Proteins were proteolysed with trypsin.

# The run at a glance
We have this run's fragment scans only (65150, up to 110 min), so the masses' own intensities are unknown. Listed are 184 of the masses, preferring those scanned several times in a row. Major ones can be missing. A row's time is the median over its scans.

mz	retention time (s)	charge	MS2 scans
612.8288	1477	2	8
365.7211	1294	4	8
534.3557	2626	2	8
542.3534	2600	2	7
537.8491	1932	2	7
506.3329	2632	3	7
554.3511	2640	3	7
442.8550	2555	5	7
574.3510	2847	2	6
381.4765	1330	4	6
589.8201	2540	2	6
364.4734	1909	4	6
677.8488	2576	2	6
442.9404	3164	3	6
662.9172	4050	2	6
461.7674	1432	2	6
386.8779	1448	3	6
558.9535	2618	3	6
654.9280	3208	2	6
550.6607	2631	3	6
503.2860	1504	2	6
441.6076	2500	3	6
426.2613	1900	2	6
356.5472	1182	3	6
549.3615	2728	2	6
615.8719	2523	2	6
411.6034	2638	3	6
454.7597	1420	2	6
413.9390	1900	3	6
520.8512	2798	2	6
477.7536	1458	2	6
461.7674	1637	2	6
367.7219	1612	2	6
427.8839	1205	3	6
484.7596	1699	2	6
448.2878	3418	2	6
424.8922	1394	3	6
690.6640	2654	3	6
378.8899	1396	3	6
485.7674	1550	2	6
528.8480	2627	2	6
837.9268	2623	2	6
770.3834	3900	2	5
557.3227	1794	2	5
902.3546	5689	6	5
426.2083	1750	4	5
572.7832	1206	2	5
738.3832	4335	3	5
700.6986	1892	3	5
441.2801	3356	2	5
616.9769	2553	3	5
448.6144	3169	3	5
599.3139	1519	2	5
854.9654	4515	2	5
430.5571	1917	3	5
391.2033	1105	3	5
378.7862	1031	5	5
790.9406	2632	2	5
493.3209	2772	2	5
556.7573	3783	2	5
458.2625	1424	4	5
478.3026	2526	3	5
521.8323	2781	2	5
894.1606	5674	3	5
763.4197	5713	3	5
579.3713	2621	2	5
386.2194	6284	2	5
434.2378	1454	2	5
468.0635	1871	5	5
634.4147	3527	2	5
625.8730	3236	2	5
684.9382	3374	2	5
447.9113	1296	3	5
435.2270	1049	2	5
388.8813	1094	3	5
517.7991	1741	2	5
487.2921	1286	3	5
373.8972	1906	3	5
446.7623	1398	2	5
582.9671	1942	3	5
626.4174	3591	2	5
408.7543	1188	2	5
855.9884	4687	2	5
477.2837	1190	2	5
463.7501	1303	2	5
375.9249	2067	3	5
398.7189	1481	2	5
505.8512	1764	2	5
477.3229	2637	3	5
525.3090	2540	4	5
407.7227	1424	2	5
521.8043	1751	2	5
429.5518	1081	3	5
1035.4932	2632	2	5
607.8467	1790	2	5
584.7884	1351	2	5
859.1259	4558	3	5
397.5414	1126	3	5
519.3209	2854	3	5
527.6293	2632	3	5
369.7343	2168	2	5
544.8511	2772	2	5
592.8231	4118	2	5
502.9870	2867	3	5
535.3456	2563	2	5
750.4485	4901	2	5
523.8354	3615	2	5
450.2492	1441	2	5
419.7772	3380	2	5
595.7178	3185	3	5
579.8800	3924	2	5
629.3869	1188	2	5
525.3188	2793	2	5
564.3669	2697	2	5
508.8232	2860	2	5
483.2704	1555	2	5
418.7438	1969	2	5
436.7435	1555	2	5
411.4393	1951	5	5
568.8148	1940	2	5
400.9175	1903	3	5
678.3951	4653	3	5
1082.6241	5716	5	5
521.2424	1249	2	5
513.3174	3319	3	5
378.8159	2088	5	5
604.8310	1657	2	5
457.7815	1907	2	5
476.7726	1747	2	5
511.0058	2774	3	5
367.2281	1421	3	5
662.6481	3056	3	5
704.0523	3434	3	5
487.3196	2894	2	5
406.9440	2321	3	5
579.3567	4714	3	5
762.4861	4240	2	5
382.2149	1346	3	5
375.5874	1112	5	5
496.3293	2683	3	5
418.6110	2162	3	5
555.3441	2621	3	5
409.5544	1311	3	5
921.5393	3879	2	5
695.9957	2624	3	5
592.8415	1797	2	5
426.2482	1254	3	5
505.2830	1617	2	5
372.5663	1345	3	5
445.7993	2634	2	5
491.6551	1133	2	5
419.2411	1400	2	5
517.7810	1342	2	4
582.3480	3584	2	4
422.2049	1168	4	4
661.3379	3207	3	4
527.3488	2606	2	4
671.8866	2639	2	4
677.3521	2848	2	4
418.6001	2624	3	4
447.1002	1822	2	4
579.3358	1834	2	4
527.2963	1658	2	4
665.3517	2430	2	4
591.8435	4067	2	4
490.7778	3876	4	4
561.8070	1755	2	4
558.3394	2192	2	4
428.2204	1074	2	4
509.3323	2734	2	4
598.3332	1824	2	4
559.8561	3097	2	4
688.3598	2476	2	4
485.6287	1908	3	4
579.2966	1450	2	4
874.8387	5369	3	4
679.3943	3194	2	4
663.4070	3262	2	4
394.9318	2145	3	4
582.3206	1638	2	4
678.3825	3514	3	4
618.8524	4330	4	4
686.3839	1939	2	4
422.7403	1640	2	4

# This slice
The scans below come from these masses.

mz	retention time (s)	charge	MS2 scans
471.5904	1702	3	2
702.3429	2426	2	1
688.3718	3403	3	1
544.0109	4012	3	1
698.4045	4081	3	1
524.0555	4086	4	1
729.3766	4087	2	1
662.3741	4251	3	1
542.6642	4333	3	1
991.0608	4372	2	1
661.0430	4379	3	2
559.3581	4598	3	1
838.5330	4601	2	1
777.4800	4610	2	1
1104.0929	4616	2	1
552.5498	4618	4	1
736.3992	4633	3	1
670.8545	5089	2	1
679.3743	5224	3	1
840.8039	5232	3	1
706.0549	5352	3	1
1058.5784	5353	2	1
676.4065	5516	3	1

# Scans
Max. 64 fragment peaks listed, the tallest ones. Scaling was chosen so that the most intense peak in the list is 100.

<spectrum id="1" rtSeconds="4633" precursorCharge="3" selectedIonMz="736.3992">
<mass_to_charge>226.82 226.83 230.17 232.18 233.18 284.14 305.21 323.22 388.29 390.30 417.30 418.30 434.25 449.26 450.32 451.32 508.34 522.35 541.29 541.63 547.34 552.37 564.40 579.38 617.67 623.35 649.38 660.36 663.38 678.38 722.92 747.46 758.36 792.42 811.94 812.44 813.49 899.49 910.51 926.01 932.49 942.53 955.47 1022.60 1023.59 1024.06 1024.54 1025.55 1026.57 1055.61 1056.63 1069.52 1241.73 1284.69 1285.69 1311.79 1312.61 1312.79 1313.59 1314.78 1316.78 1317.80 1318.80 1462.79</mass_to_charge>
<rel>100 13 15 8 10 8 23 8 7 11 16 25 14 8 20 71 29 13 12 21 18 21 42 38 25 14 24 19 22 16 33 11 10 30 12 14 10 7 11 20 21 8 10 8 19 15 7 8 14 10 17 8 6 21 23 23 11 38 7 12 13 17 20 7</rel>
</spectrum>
Interpretation: (tmtpro)-ELMNYNNFNAIAGK(tmtpro) [99%]
Peak identities:
m/z 305.21: whole tag
m/z 434.25: b1
m/z 451.32: y1
m/z 508.34: y2
m/z 547.34: b2
m/z 579.38: y3
m/z 678.38: b3
m/z 792.42: b4
m/z 955.47: b5
m/z 1069.52: b6
m/z 1312.61: b8-H2O

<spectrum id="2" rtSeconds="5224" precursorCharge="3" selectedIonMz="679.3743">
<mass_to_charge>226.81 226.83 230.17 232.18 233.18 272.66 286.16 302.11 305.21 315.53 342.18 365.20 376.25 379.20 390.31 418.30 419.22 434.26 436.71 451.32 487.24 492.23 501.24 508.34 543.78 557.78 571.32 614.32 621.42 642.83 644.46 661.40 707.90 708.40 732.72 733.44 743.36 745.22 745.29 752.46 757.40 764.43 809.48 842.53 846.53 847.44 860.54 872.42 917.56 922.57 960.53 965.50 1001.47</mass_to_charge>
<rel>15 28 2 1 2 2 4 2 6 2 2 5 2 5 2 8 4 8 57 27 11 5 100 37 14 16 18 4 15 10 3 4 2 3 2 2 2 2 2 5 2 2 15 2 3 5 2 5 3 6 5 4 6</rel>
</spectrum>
Interpretation: (tmtpro)-EHWDEILGMLGK(tmtpro) [99%]
Peak identities:
m/z 286.16: b2++
m/z 302.11: internal WD
m/z 305.21: whole tag
m/z 379.20: b3++
m/z 434.26: b1
m/z 436.71: b4++
m/z 451.32: y1
m/z 492.23: b5-H2O++
m/z 501.24: b5++
m/z 508.34: y2
m/z 557.78: b6++
m/z 571.32: b2
m/z 614.32: b7++
m/z 621.42: y3
m/z 642.83: b8++
m/z 752.46: y4
m/z 757.40: b3
m/z 809.48: y5
m/z 872.42: b4
m/z 922.57: y6
m/z 1001.47: b5

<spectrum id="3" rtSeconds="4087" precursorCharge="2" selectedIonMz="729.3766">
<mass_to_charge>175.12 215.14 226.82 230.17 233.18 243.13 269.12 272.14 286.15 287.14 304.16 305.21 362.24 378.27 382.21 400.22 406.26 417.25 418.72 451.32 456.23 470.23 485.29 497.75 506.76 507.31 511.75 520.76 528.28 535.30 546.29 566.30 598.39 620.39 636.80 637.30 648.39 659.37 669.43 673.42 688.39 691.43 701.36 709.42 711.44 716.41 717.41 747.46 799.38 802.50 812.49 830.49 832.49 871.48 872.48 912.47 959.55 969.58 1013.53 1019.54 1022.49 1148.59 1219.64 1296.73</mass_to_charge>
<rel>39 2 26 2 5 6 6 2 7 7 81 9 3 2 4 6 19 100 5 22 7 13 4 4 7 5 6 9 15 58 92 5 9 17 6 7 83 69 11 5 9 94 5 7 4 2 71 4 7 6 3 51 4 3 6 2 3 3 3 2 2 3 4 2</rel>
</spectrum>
Interpretation: (tmtpro)-TEIC(triox)LELER [90%]
Peak identities:
m/z 175.12: y1
m/z 215.14: internal EI-CO
m/z 243.13: internal EI
m/z 286.15: y2-H2O
m/z 287.14: y2-NH3
m/z 304.16: y2
m/z 305.21: whole tag
m/z 378.27: a1
m/z 400.22: y3-NH3
m/z 406.26: b1
m/z 417.25: y3
m/z 507.31: a2
m/z 528.28: y4-H2O
m/z 535.30: b2
m/z 546.29: y4
m/z 620.39: a3
m/z 648.39: b3
m/z 659.37: y5
m/z 799.38: b4
m/z 912.47: b5

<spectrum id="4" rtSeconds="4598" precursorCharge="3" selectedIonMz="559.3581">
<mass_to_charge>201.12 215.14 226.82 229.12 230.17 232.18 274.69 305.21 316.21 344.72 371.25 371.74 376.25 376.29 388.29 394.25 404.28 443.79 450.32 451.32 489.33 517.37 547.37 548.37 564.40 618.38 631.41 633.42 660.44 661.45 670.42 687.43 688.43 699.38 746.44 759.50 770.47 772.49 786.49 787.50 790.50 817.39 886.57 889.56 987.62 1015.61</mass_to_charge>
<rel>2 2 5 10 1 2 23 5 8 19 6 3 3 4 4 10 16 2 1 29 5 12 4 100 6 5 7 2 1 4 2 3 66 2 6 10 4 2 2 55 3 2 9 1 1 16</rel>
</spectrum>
Interpretation: (tmtpro)-VINGVVELPK(tmtpro) [99%]
Peak identities:
m/z 201.12: internal VE-CO
m/z 229.12: internal VE
m/z 274.69: y2++
m/z 305.21: whole tag
m/z 376.29: a1
m/z 404.28: b1
m/z 451.32: y1
m/z 517.37: b2
m/z 548.37: y2
m/z 631.41: b3
m/z 660.44: a4
m/z 661.45: y3
m/z 670.42: b4-H2O
m/z 688.43: b4
m/z 759.50: a5
m/z 770.47: b5-NH3
m/z 772.49: y4-H2O
m/z 787.50: b5
m/z 790.50: y4
m/z 886.57: b6
m/z 889.56: y5
m/z 987.62: a7
m/z 1015.61: b7

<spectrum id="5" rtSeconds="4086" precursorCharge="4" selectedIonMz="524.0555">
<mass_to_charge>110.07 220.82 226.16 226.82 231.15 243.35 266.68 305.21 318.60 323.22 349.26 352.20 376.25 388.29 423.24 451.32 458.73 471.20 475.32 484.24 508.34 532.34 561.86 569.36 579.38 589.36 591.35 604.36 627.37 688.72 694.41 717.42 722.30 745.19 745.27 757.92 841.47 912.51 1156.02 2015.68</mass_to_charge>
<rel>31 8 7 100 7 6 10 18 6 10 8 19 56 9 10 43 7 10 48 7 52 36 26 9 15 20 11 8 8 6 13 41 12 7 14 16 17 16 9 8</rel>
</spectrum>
Interpretation: (tmtpro)-AVGGQITLHAFDAGK(tmtpro) [99%]
Peak identities:
m/z 110.07: imm. H
m/z 226.16: y1++
m/z 305.21: whole tag
m/z 352.20: internal TLH
m/z 376.25: b1
m/z 423.24: internal TLHA
m/z 451.32: y1
m/z 471.20: internal HAFD
m/z 475.32: b2
m/z 508.34: y2
m/z 532.34: b3
m/z 579.38: y3
m/z 589.36: b4
m/z 591.35: b9++
m/z 694.41: y4
m/z 717.42: b5
m/z 757.92: b12++
m/z 841.47: y5
m/z 912.51: y6

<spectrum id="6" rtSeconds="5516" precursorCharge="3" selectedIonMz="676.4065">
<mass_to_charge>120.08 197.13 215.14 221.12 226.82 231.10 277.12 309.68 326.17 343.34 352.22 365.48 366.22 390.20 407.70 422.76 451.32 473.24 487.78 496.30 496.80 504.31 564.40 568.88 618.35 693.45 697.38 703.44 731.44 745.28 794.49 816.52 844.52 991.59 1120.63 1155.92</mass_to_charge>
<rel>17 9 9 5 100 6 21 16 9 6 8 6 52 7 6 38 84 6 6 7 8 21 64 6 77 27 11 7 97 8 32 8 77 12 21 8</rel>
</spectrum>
Interpretation: (tmtpro)-AQNLLFEITELK(tmtpro) [99%]
Peak identities:
m/z 120.08: imm. F
m/z 197.13: internal IT-H2O
m/z 215.14: internal IT
m/z 231.10: internal TE
m/z 277.12: internal FE
m/z 390.20: internal LFE
m/z 451.32: y1
m/z 504.31: b2
m/z 564.40: y2
m/z 618.35: b3
m/z 693.45: y3
m/z 703.44: a4
m/z 731.44: b4
m/z 794.49: y4
m/z 816.52: a5
m/z 844.52: b5
m/z 991.59: b6
m/z 1120.63: b7

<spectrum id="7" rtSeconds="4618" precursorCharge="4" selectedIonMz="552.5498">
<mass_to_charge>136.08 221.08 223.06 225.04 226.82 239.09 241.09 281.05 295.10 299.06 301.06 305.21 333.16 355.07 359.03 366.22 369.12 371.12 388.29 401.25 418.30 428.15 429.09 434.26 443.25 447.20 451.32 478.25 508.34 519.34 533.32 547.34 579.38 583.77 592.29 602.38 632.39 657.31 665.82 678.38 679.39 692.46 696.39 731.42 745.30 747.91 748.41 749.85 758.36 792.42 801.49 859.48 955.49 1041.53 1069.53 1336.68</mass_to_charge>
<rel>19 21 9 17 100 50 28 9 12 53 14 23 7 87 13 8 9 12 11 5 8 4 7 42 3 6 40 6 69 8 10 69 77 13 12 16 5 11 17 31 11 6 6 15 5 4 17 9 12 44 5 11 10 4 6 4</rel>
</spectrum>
Same neutral mass as scan 1, at another charge and at about the same time. Shared peaks include that scan's b2, b3, b4, b5, b6, y1, y2 and y3.
Interpretation: (tmtpro)-ELMNYNNFNAIAGK(tmtpro) [99%]
Peak identities:
m/z 136.08: imm. Y
m/z 305.21: whole tag
m/z 333.16: internal FNA
m/z 434.26: b1
m/z 447.20: internal NFNA
m/z 451.32: y1
m/z 508.34: y2
m/z 519.34: a2
m/z 547.34: b2
m/z 579.38: y3
m/z 678.38: b3
m/z 692.46: y4
m/z 792.42: b4
m/z 955.49: b5
m/z 1041.53: a6
m/z 1069.53: b6

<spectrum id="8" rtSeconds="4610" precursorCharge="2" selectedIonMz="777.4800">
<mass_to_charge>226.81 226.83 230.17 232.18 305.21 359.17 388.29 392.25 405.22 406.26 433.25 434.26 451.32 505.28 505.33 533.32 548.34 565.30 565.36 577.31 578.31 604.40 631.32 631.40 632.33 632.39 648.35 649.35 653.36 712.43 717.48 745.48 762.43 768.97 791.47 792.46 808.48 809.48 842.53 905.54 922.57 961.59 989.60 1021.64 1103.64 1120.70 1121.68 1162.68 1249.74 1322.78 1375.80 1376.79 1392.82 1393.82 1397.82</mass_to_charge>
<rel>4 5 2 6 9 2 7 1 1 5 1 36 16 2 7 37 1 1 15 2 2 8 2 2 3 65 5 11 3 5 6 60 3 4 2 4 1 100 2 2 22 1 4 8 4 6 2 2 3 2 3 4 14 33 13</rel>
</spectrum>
Interpretation: (tmtpro)-EVVLPFNK(tmtpro) [99%]
Peak identities:
m/z 305.21: whole tag
m/z 359.17: internal PFN
m/z 406.26: a1
m/z 434.26: b1
m/z 451.32: y1
m/z 505.33: a2
m/z 533.32: b2
m/z 548.34: y2-NH3
m/z 565.36: y2
m/z 604.40: a3
m/z 632.39: b3
m/z 712.43: y3
m/z 717.48: a4
m/z 745.48: b4
m/z 768.97: precursor-NH3++
m/z 791.47: y4-H2O
m/z 792.46: y4-NH3
m/z 809.48: y4
m/z 842.53: b5
m/z 905.54: y5-NH3
m/z 922.57: y5
m/z 989.60: b6
m/z 1021.64: y6
m/z 1103.64: b7
m/z 1120.70: y7

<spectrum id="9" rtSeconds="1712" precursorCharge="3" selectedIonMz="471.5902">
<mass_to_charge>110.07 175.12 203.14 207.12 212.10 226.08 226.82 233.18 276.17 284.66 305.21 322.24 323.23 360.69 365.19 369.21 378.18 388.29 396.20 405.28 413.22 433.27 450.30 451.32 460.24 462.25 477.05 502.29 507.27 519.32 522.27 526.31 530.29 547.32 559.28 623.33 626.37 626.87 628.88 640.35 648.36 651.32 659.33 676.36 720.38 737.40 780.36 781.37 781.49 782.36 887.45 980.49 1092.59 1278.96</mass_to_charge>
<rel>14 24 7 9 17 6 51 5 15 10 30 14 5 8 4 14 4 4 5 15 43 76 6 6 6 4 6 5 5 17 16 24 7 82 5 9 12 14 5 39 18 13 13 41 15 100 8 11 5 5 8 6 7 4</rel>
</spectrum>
Interpretation: (tmtpro)-QNEPNIHTR [99%]
Peak identities:
m/z 110.07: imm. H
m/z 175.12: y1
m/z 207.12: y3++
m/z 212.10: internal PN
m/z 276.17: y2
m/z 305.21: whole tag
m/z 360.69: y6-NH3++
m/z 365.19: internal NIH
m/z 369.21: y6++
m/z 396.20: y3-NH3
m/z 405.28: a1
m/z 413.22: y3
m/z 433.27: b1
m/z 462.25: internal PNIH
m/z 519.32: a2
m/z 526.31: y4
m/z 530.29: b2-NH3
m/z 547.32: b2
m/z 623.33: y5-NH3
m/z 640.35: y5
m/z 648.36: a3
m/z 659.33: b3-NH3
m/z 676.36: b3
m/z 720.38: y6-NH3
m/z 737.40: y6
m/z 887.45: b5
m/z 980.49: y8

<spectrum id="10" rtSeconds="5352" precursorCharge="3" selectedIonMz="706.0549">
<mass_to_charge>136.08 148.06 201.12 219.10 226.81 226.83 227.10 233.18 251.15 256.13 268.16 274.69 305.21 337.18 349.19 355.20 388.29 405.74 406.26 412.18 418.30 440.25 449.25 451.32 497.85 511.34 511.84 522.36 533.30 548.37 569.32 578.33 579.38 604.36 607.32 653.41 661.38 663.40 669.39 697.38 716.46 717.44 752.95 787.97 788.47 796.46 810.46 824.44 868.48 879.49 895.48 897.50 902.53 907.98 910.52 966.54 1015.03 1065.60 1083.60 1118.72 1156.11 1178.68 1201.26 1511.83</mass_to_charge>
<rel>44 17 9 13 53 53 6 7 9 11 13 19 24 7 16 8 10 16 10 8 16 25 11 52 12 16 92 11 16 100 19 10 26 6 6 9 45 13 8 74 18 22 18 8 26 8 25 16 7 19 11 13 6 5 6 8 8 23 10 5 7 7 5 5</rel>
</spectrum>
Interpretation: (tmtpro)-TYQISVSLIPVASYAAE [99%]
Peak identities:
m/z 136.08: imm. Y
m/z 148.06: y1
m/z 219.10: y2
m/z 268.16: internal PVA
m/z 305.21: whole tag
m/z 355.20: internal PVAS
m/z 406.26: b1
m/z 569.32: b2
m/z 669.39: a3
m/z 697.38: b3
m/z 810.46: b4
m/z 879.49: b5-H2O
m/z 897.50: b5
m/z 1065.60: b7-H2O
m/z 1083.60: b7
m/z 1178.68: b8-H2O

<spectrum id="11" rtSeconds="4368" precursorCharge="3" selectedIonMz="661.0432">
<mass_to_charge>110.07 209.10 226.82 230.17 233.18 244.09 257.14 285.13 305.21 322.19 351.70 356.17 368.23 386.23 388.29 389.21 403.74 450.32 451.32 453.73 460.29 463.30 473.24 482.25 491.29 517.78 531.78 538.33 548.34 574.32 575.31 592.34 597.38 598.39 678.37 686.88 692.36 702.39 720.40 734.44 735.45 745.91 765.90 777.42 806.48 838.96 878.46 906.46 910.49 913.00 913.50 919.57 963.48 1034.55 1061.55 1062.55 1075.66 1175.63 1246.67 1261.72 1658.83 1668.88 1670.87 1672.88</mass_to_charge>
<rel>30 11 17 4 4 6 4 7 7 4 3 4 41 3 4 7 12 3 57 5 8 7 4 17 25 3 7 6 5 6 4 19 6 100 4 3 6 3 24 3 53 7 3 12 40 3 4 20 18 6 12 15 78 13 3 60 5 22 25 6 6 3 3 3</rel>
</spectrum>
Interpretation: (tmtpro)-WTQGEGVIAHFK(tmtpro) [99%]
Peak identities:
m/z 110.07: imm. H
m/z 209.10: internal AH
m/z 244.09: internal GEG
m/z 257.14: internal HF-CO
m/z 285.13: internal HF
m/z 305.21: whole tag
m/z 322.19: internal IAH
m/z 356.17: internal AHF
m/z 368.23: y3++
m/z 403.74: y4++
m/z 451.32: y1
m/z 460.29: y5++
m/z 463.30: a1
m/z 491.29: b1
m/z 538.33: y7++
m/z 574.32: b2-H2O
m/z 592.34: b2
m/z 598.39: y2
m/z 686.88: y10-NH3++
m/z 692.36: b10++
m/z 702.39: b3-H2O
m/z 720.40: b3
m/z 735.45: y3
m/z 745.91: y11++
m/z 765.90: b11++
m/z 777.42: b4
m/z 806.48: y4
m/z 878.46: a5
m/z 906.46: b5
m/z 919.57: y5
m/z 963.48: b6
m/z 1034.55: a7
m/z 1062.55: b7
m/z 1075.66: y7
m/z 1175.63: b8
m/z 1246.67: b9
m/z 1261.72: y9

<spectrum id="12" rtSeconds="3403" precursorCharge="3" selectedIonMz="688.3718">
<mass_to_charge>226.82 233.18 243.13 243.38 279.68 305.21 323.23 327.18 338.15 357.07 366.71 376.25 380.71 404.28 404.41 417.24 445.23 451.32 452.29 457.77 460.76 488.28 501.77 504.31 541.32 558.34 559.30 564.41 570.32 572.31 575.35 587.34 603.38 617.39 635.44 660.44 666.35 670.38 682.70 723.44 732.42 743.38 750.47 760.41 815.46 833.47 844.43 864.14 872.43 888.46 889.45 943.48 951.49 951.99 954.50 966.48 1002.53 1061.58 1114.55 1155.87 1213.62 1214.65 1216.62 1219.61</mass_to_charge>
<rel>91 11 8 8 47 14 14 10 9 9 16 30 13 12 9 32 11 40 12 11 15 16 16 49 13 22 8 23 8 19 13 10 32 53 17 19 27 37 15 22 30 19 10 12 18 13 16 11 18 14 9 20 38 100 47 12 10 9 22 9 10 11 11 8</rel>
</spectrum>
Interpretation: (tmtpro)-AGAVETVELESDNRIR [99%]
Peak identities:
m/z 279.68: y4++
m/z 305.21: whole tag
m/z 376.25: b1
m/z 380.71: y6++
m/z 445.23: y7++
m/z 501.77: y8++
m/z 504.31: b3
m/z 541.32: y4-NH3
m/z 558.34: y4
m/z 603.38: b4
m/z 666.35: y11++
m/z 682.70: precursor-NH3+++
m/z 732.42: b5
m/z 743.38: y6-NH3
m/z 760.41: y6
m/z 815.46: b6-H2O
m/z 833.47: b6
m/z 844.43: y15++
m/z 872.43: y7-NH3
m/z 888.46: b14++
m/z 889.45: y7
m/z 1002.53: y8
m/z 1061.58: b8
m/z 1114.55: y9-NH3
m/z 1213.62: y10-NH3

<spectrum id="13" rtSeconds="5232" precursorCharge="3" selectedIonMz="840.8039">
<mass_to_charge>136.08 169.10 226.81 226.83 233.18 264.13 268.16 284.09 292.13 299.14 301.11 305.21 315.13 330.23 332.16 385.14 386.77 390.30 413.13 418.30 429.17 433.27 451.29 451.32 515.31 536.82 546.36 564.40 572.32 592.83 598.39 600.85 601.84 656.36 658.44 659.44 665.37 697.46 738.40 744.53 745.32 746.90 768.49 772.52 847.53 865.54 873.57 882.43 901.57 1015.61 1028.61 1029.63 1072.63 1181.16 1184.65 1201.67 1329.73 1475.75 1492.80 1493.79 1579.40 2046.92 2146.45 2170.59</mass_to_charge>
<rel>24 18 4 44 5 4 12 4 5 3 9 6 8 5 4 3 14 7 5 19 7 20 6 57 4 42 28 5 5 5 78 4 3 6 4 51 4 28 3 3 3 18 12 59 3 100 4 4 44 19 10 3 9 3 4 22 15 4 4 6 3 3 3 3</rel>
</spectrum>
Interpretation: (tmtpro)-IQLLENGEQYYPAVFK(tmtpro) [99%]
Peak identities:
m/z 136.08: imm. Y
m/z 169.10: internal PA
m/z 264.13: internal QY-CO
m/z 268.16: internal PAV
m/z 292.13: internal QY
m/z 301.11: internal ENG
m/z 305.21: whole tag
m/z 315.13: internal GEQ
m/z 332.16: internal YPA
m/z 390.30: a1
m/z 418.30: b1
m/z 429.17: internal NGEQ
m/z 433.27: y5++
m/z 451.32: y1
m/z 546.36: b2
m/z 598.39: y2
m/z 659.44: b3
m/z 697.46: y3
m/z 744.53: a4
m/z 768.49: y4
m/z 772.52: b4
m/z 865.54: y5
m/z 873.57: a5
m/z 901.57: b5
m/z 1015.61: b6
m/z 1028.61: y6
m/z 1072.63: b7
m/z 1184.65: b8-NH3
m/z 1201.67: b8
m/z 1329.73: b9
m/z 1492.80: b10
m/z 1493.79: b10 13C

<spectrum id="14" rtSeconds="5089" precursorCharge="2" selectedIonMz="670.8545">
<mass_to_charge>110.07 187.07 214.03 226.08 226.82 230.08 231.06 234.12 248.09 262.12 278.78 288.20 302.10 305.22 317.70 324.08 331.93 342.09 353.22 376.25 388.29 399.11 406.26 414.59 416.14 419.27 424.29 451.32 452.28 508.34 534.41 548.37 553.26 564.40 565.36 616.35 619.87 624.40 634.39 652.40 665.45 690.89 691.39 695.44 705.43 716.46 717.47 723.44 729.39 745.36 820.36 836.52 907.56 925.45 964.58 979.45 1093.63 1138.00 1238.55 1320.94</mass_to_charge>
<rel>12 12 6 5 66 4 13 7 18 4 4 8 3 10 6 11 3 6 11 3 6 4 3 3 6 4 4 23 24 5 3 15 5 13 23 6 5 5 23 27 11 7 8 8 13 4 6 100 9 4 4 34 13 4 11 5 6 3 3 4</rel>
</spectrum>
Interpretation: (tmtpro)-FLSALAGEND [99%]
Peak identities:
m/z 187.07: internal GE
m/z 230.08: y2-H2O
m/z 231.06: y2-NH3
m/z 248.09: y2
m/z 305.22: whole tag
m/z 416.14: y4-H2O
m/z 424.29: a1
m/z 452.28: b1
m/z 565.36: b2
m/z 624.40: a3
m/z 634.39: b3-H2O
m/z 652.40: b3
m/z 695.44: a4
m/z 705.43: b4-H2O
m/z 723.44: b4
m/z 836.52: b5
m/z 907.56: b6
m/z 964.58: b7
m/z 1093.63: b8

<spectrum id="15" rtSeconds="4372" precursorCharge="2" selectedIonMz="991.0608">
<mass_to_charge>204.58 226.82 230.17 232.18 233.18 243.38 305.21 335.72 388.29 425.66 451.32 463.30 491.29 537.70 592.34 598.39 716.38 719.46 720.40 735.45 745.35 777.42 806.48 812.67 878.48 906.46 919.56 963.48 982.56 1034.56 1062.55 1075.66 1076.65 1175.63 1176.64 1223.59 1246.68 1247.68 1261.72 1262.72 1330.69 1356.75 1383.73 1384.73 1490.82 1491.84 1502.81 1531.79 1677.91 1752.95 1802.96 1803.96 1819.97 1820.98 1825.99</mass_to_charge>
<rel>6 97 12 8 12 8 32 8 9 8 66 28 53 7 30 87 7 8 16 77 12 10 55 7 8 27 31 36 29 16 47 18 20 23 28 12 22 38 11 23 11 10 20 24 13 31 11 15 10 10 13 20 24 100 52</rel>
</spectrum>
Same neutral mass as scan 11, in a different charge state and at about the same time. The peaks in common include that scan's b9, y1, y2, y3, y4, y5, y7 and y9.
Interpretation: (tmtpro)-WTQGEGVIAHFK(tmtpro) [99%]
Peak identities:
m/z 305.21: whole tag
m/z 451.32: y1
m/z 463.30: a1
m/z 491.29: b1
m/z 592.34: b2
m/z 598.39: y2
m/z 720.40: b3
m/z 735.45: y3
m/z 777.42: b4
m/z 806.48: y4
m/z 906.46: b5
m/z 919.56: y5
m/z 963.48: b6
m/z 1034.56: a7
m/z 1062.55: b7
m/z 1075.66: y7
m/z 1076.65: y7 13C
m/z 1175.63: b8
m/z 1176.64: b8 13C
m/z 1246.68: b9
m/z 1261.72: y9
m/z 1383.73: b10
m/z 1384.73: b10 13C
m/z 1490.82: y11

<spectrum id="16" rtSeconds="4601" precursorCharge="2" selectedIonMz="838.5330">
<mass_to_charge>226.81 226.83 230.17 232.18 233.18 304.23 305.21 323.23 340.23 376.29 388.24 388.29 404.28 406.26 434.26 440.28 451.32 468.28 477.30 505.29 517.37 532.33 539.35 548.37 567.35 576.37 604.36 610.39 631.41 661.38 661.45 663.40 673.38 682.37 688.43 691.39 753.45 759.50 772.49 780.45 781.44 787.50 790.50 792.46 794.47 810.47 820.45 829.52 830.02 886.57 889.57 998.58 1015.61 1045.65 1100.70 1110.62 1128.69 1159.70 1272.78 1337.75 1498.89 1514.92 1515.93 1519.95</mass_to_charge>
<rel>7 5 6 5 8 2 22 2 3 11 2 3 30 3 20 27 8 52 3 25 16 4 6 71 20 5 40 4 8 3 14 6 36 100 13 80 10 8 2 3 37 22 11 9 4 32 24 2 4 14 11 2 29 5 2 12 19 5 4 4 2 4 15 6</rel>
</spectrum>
The same neutral mass as scan 4, at another charge and at about the same time. Recurring here: that scan's b5, b6, b7, y1, y2, y3, y4 and y5.
Interpretation: (tmtpro)-VINGVVELPK(tmtpro) [99%]
Peak identities:
m/z 305.21: whole tag
m/z 376.29: a1
m/z 404.28: b1
m/z 451.32: y1
m/z 517.37: b2
m/z 548.37: y2
m/z 631.41: b3
m/z 661.45: y3
m/z 688.43: b4
m/z 759.50: a5
m/z 772.49: y4-H2O
m/z 787.50: b5
m/z 790.50: y4
m/z 829.52: precursor-H2O++
m/z 830.02: precursor-NH3++
m/z 886.57: b6
m/z 889.57: y5
m/z 998.58: b7-NH3
m/z 1015.61: b7
m/z 1045.65: y7
m/z 1100.70: a8
m/z 1128.69: b8
m/z 1159.70: y8
m/z 1272.78: y9

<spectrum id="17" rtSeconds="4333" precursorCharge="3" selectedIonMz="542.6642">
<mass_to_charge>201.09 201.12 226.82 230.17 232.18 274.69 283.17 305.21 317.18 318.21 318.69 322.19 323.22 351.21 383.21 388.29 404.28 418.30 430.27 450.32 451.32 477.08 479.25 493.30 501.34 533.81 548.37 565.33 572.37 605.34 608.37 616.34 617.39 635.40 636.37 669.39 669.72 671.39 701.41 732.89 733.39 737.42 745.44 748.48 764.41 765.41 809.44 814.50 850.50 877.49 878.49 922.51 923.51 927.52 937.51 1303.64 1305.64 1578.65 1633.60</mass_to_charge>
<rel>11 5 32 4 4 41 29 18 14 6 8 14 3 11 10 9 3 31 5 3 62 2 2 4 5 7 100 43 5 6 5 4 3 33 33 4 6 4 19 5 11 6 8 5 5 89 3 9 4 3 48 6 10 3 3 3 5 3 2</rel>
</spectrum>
Interpretation: (tmtpro)-LM(ox)AELLSPK(tmtpro) [99%]
Peak identities:
m/z 201.09: internal AE
m/z 201.12: internal LS
m/z 274.69: y2++
m/z 305.21: whole tag
m/z 318.21: y3++
m/z 418.30: b1
m/z 451.32: y1
m/z 501.34: b2-CH4SO
m/z 548.37: y2
m/z 565.33: b2
m/z 572.37: b3-CH4SO
m/z 608.37: a3
m/z 617.39: y3-H2O
m/z 635.40: y3
m/z 636.37: b3
m/z 701.41: b4-CH4SO
m/z 737.42: a4
m/z 748.48: y4
m/z 765.41: b4
m/z 814.50: b5-CH4SO
m/z 850.50: a5
m/z 878.49: b5

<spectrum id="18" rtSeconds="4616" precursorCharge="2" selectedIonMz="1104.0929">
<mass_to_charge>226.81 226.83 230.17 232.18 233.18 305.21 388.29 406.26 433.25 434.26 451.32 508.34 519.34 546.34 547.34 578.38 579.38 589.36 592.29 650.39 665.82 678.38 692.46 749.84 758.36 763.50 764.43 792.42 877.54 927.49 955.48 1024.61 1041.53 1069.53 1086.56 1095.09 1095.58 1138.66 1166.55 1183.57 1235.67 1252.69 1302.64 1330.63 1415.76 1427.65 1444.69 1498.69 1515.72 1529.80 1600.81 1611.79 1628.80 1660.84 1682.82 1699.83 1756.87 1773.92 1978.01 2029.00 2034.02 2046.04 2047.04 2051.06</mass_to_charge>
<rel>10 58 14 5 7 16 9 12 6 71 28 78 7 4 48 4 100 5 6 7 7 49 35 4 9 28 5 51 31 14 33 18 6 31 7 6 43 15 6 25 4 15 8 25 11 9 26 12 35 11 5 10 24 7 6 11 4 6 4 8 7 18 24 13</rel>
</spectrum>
Same neutral mass as scan 7, at another charge and at about the same time. Recurring here: that scan's b3, b4, b5, b6, y1, y2, y3 and y4.
Interpretation: (tmtpro)-ELMNYNNFNAIAGK(tmtpro) [99%]
Peak identities:
m/z 305.21: whole tag
m/z 406.26: a1
m/z 434.26: b1
m/z 451.32: y1
m/z 508.34: y2
m/z 519.34: a2
m/z 547.34: b2
m/z 579.38: y3
m/z 650.39: a3
m/z 678.38: b3
m/z 692.46: y4
m/z 763.50: y5
m/z 764.43: a4
m/z 792.42: b4
m/z 877.54: y6
m/z 927.49: a5
m/z 955.48: b5
m/z 1024.61: y7
m/z 1041.53: a6
m/z 1069.53: b6
m/z 1095.09: precursor-H2O++
m/z 1095.58: precursor-NH3++
m/z 1138.66: y8
m/z 1166.55: b7-NH3
m/z 1183.57: b7
m/z 1235.67: y9-NH3
m/z 1252.69: y9
m/z 1302.64: a8
m/z 1330.63: b8
m/z 1415.76: y10
m/z 1427.65: b9-NH3
m/z 1444.69: b9
m/z 1498.69: b10-NH3
m/z 1515.72: b10
m/z 1529.80: y11
m/z 1600.81: a11
m/z 1611.79: b11-NH3
m/z 1628.80: b11
m/z 1660.84: y12
m/z 1682.82: b12-NH3
m/z 1699.83: b12
m/z 1756.87: b13
m/z 1773.92: y13

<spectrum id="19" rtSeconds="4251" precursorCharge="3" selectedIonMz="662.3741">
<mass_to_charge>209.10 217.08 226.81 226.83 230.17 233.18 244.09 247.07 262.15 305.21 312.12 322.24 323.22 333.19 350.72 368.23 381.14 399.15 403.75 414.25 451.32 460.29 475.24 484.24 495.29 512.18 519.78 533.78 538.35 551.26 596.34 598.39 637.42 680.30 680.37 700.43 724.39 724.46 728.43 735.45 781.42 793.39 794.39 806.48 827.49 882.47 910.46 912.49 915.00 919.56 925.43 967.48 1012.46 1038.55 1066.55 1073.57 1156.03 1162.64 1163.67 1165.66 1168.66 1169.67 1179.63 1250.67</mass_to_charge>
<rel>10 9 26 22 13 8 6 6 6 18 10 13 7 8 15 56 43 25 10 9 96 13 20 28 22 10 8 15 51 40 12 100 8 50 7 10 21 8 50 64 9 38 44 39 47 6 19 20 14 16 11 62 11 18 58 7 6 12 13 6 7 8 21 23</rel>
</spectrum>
Relative to scan 11, this peptide measures about 3.99 Da heavier. Recurring here: scan 11's y1, y2, y3, y3++, y4, y4++, y5 and y5++. Shifted by that mass: scan 11's b1 to 495.29, b2 to 596.34, b4 to 781.42, b5 to 910.46, b6 to 967.48.
Interpretation: (tmtpro)-W(kyn)TQGEGVIAHFK(tmtpro) [90%]
Peak identities:
m/z 209.10: internal AH
m/z 244.09: internal GEG
m/z 305.21: whole tag
m/z 368.23: y3++
m/z 403.75: y4++
m/z 451.32: y1
m/z 460.29: y5++
m/z 495.29: b1
m/z 596.34: b2
m/z 598.39: y2
m/z 735.45: y3
m/z 781.42: b4
m/z 806.48: y4
m/z 882.47: a5
m/z 910.46: b5
m/z 919.56: y5
m/z 967.48: b6
m/z 1038.55: a7
m/z 1066.55: b7
m/z 1179.63: b8
m/z 1250.67: b9

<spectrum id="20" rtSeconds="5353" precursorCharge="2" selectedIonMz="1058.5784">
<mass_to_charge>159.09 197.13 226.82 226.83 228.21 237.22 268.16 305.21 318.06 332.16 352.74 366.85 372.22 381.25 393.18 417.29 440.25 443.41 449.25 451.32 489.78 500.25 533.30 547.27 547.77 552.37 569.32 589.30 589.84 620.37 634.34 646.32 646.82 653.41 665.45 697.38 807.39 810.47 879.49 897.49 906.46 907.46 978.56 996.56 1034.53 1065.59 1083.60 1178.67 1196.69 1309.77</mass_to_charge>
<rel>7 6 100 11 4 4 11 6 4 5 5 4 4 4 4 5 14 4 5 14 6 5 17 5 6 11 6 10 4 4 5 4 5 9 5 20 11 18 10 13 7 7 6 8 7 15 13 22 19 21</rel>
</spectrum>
Same neutral mass as scan 10, at another charge and at about the same time. Recurring here: scan 10's b2, b3, b4, b5 and b7.
Interpretation: (tmtpro)-TYQISVSLIPVASYAAE [99%]
Peak identities:
m/z 268.16: internal PVA
m/z 305.21: whole tag
m/z 381.25: internal IPVA
m/z 393.18: internal ASYA
m/z 569.32: b2
m/z 589.30: internal PVASYA
m/z 697.38: b3
m/z 807.39: y8
m/z 810.47: b4
m/z 879.49: b5-H2O
m/z 897.49: b5
m/z 978.56: b6-H2O
m/z 996.56: b6
m/z 1065.59: b7-H2O
m/z 1083.60: b7
m/z 1178.67: b8-H2O
m/z 1196.69: b8
m/z 1309.77: b9

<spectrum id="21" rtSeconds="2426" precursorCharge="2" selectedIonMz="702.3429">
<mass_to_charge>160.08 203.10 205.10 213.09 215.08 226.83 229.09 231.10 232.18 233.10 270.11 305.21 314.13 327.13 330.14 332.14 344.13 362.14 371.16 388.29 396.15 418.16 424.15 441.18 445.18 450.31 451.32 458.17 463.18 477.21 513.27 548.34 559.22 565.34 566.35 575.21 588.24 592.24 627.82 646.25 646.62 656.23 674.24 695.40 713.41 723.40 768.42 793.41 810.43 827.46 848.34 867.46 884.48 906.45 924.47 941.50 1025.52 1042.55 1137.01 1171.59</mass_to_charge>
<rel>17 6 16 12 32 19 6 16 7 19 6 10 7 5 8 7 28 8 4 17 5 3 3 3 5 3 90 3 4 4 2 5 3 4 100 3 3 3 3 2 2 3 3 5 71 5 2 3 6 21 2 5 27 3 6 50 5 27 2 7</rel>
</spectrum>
Interpretation: MTETGGNFDK(tmtpro) [99%]
Peak identities:
m/z 203.10: internal TE-CO
m/z 205.10: a2
m/z 213.09: internal TE-H2O
m/z 215.08: b2-H2O
m/z 229.09: internal GGN
m/z 231.10: internal TE
m/z 233.10: b2
m/z 305.21: whole tag
m/z 314.13: internal TET-H2O
m/z 330.14: internal TGGN
m/z 332.14: internal TET
m/z 344.13: b3-H2O
m/z 362.14: b3
m/z 445.18: b4-H2O
m/z 451.32: y1
m/z 463.18: b4
m/z 513.27: y7-NH3++
m/z 548.34: y2-H2O
m/z 559.22: b6-H2O
m/z 566.35: y2
m/z 627.82: y9-H2O++
m/z 674.24: b7-NH3
m/z 695.40: y3-H2O
m/z 713.41: y3
m/z 810.43: y4-NH3
m/z 827.46: y4
m/z 867.46: y5-NH3
m/z 884.48: y5
m/z 924.47: y6-NH3
m/z 941.50: y6
m/z 1025.52: y7-NH3
m/z 1042.55: y7
m/z 1171.59: y8

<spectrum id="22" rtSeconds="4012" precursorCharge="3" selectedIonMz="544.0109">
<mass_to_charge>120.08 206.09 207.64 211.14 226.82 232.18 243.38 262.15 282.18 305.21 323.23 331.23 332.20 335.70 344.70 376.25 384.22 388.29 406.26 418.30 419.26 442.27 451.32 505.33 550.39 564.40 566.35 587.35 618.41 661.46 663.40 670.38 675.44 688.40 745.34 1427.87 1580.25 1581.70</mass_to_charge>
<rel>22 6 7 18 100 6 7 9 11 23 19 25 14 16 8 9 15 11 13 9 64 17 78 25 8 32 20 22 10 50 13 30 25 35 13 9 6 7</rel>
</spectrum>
Interpretation: (tmtpro)-NPATPLAPLK(tmtpro) [99%]
Peak identities:
m/z 211.14: internal PL
m/z 282.18: internal PLA
m/z 305.21: whole tag
m/z 331.23: y3++
m/z 419.26: b1
m/z 451.32: y1
m/z 564.40: y2
m/z 587.35: b3
m/z 661.46: y3
m/z 670.38: b4-H2O
m/z 688.40: b4

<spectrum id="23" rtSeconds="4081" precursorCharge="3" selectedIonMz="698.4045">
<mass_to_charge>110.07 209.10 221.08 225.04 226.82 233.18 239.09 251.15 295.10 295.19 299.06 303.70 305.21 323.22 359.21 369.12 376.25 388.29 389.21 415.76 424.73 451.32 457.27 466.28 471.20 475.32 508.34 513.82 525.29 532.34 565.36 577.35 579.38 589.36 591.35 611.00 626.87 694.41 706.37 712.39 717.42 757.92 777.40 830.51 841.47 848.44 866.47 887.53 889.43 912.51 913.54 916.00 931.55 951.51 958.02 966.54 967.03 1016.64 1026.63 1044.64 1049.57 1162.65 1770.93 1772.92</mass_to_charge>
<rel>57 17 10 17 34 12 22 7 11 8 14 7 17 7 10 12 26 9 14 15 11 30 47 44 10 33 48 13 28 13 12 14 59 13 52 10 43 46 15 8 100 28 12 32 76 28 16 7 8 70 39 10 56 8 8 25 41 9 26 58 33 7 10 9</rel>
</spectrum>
The same neutral mass as scan 5, in a different charge state and at about the same time. Recurring here: scan 5's b9++, b12++, y1, y2, y3, y4, y5 and y6.
Interpretation: (tmtpro)-AVGGQITLHAFDAGK(tmtpro) [99%]
Peak identities:
m/z 110.07: imm. H
m/z 209.10: internal HA
m/z 251.15: internal LH
m/z 305.21: whole tag
m/z 376.25: b1
m/z 451.32: y1
m/z 471.20: internal HAFD
m/z 475.32: b2
m/z 508.34: y2
m/z 525.29: y7++
m/z 532.34: b3
m/z 579.38: y3
m/z 589.36: b4
m/z 591.35: b9++
m/z 626.87: b10++
m/z 694.41: y4
m/z 717.42: b5
m/z 757.92: b12++
m/z 830.51: b6
m/z 841.47: y5
m/z 912.51: y6
m/z 913.54: b7-H2O
m/z 931.55: b7
m/z 1016.64: a8
m/z 1026.63: b8-H2O
m/z 1044.64: b8
m/z 1049.57: y7
m/z 1162.65: y8
Further peaks fit a co-eluting peptide: (tmtpro)-QGTDAAMALAM(ox)GHVMLR [z=3] - b4 706.37, y6 712.39, b5 777.40, b6 848.44

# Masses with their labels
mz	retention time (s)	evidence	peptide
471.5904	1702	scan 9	(tmtpro)-QNEPNIHTR
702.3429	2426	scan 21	MTETGGNFDK(tmtpro)
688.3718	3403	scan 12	(tmtpro)-AGAVETVELESDNRIR
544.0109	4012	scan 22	(tmtpro)-NPATPLAPLK(tmtpro)
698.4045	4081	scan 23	(tmtpro)-AVGGQITLHAFDAGK(tmtpro)
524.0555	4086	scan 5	(tmtpro)-AVGGQITLHAFDAGK(tmtpro)
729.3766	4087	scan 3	(tmtpro)-TEIC(triox)LELER
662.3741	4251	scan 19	(tmtpro)-W(kyn)TQGEGVIAHFK(tmtpro)
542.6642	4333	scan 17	(tmtpro)-LM(ox)AELLSPK(tmtpro)
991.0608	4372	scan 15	(tmtpro)-WTQGEGVIAHFK(tmtpro)
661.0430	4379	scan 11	(tmtpro)-WTQGEGVIAHFK(tmtpro)
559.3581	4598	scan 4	(tmtpro)-VINGVVELPK(tmtpro)
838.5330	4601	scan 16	(tmtpro)-VINGVVELPK(tmtpro)
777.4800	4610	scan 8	(tmtpro)-EVVLPFNK(tmtpro)
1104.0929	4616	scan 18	(tmtpro)-ELMNYNNFNAIAGK(tmtpro)
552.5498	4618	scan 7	(tmtpro)-ELMNYNNFNAIAGK(tmtpro)
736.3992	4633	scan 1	(tmtpro)-ELMNYNNFNAIAGK(tmtpro)
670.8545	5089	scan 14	(tmtpro)-FLSALAGEND
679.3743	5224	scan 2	(tmtpro)-EHWDEILGMLGK(tmtpro)
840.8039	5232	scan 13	(tmtpro)-IQLLENGEQYYPAVFK(tmtpro)
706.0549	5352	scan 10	(tmtpro)-TYQISVSLIPVASYAAE
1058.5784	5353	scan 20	(tmtpro)-TYQISVSLIPVASYAAE
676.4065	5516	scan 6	(tmtpro)-AQNLLFEITELK(tmtpro)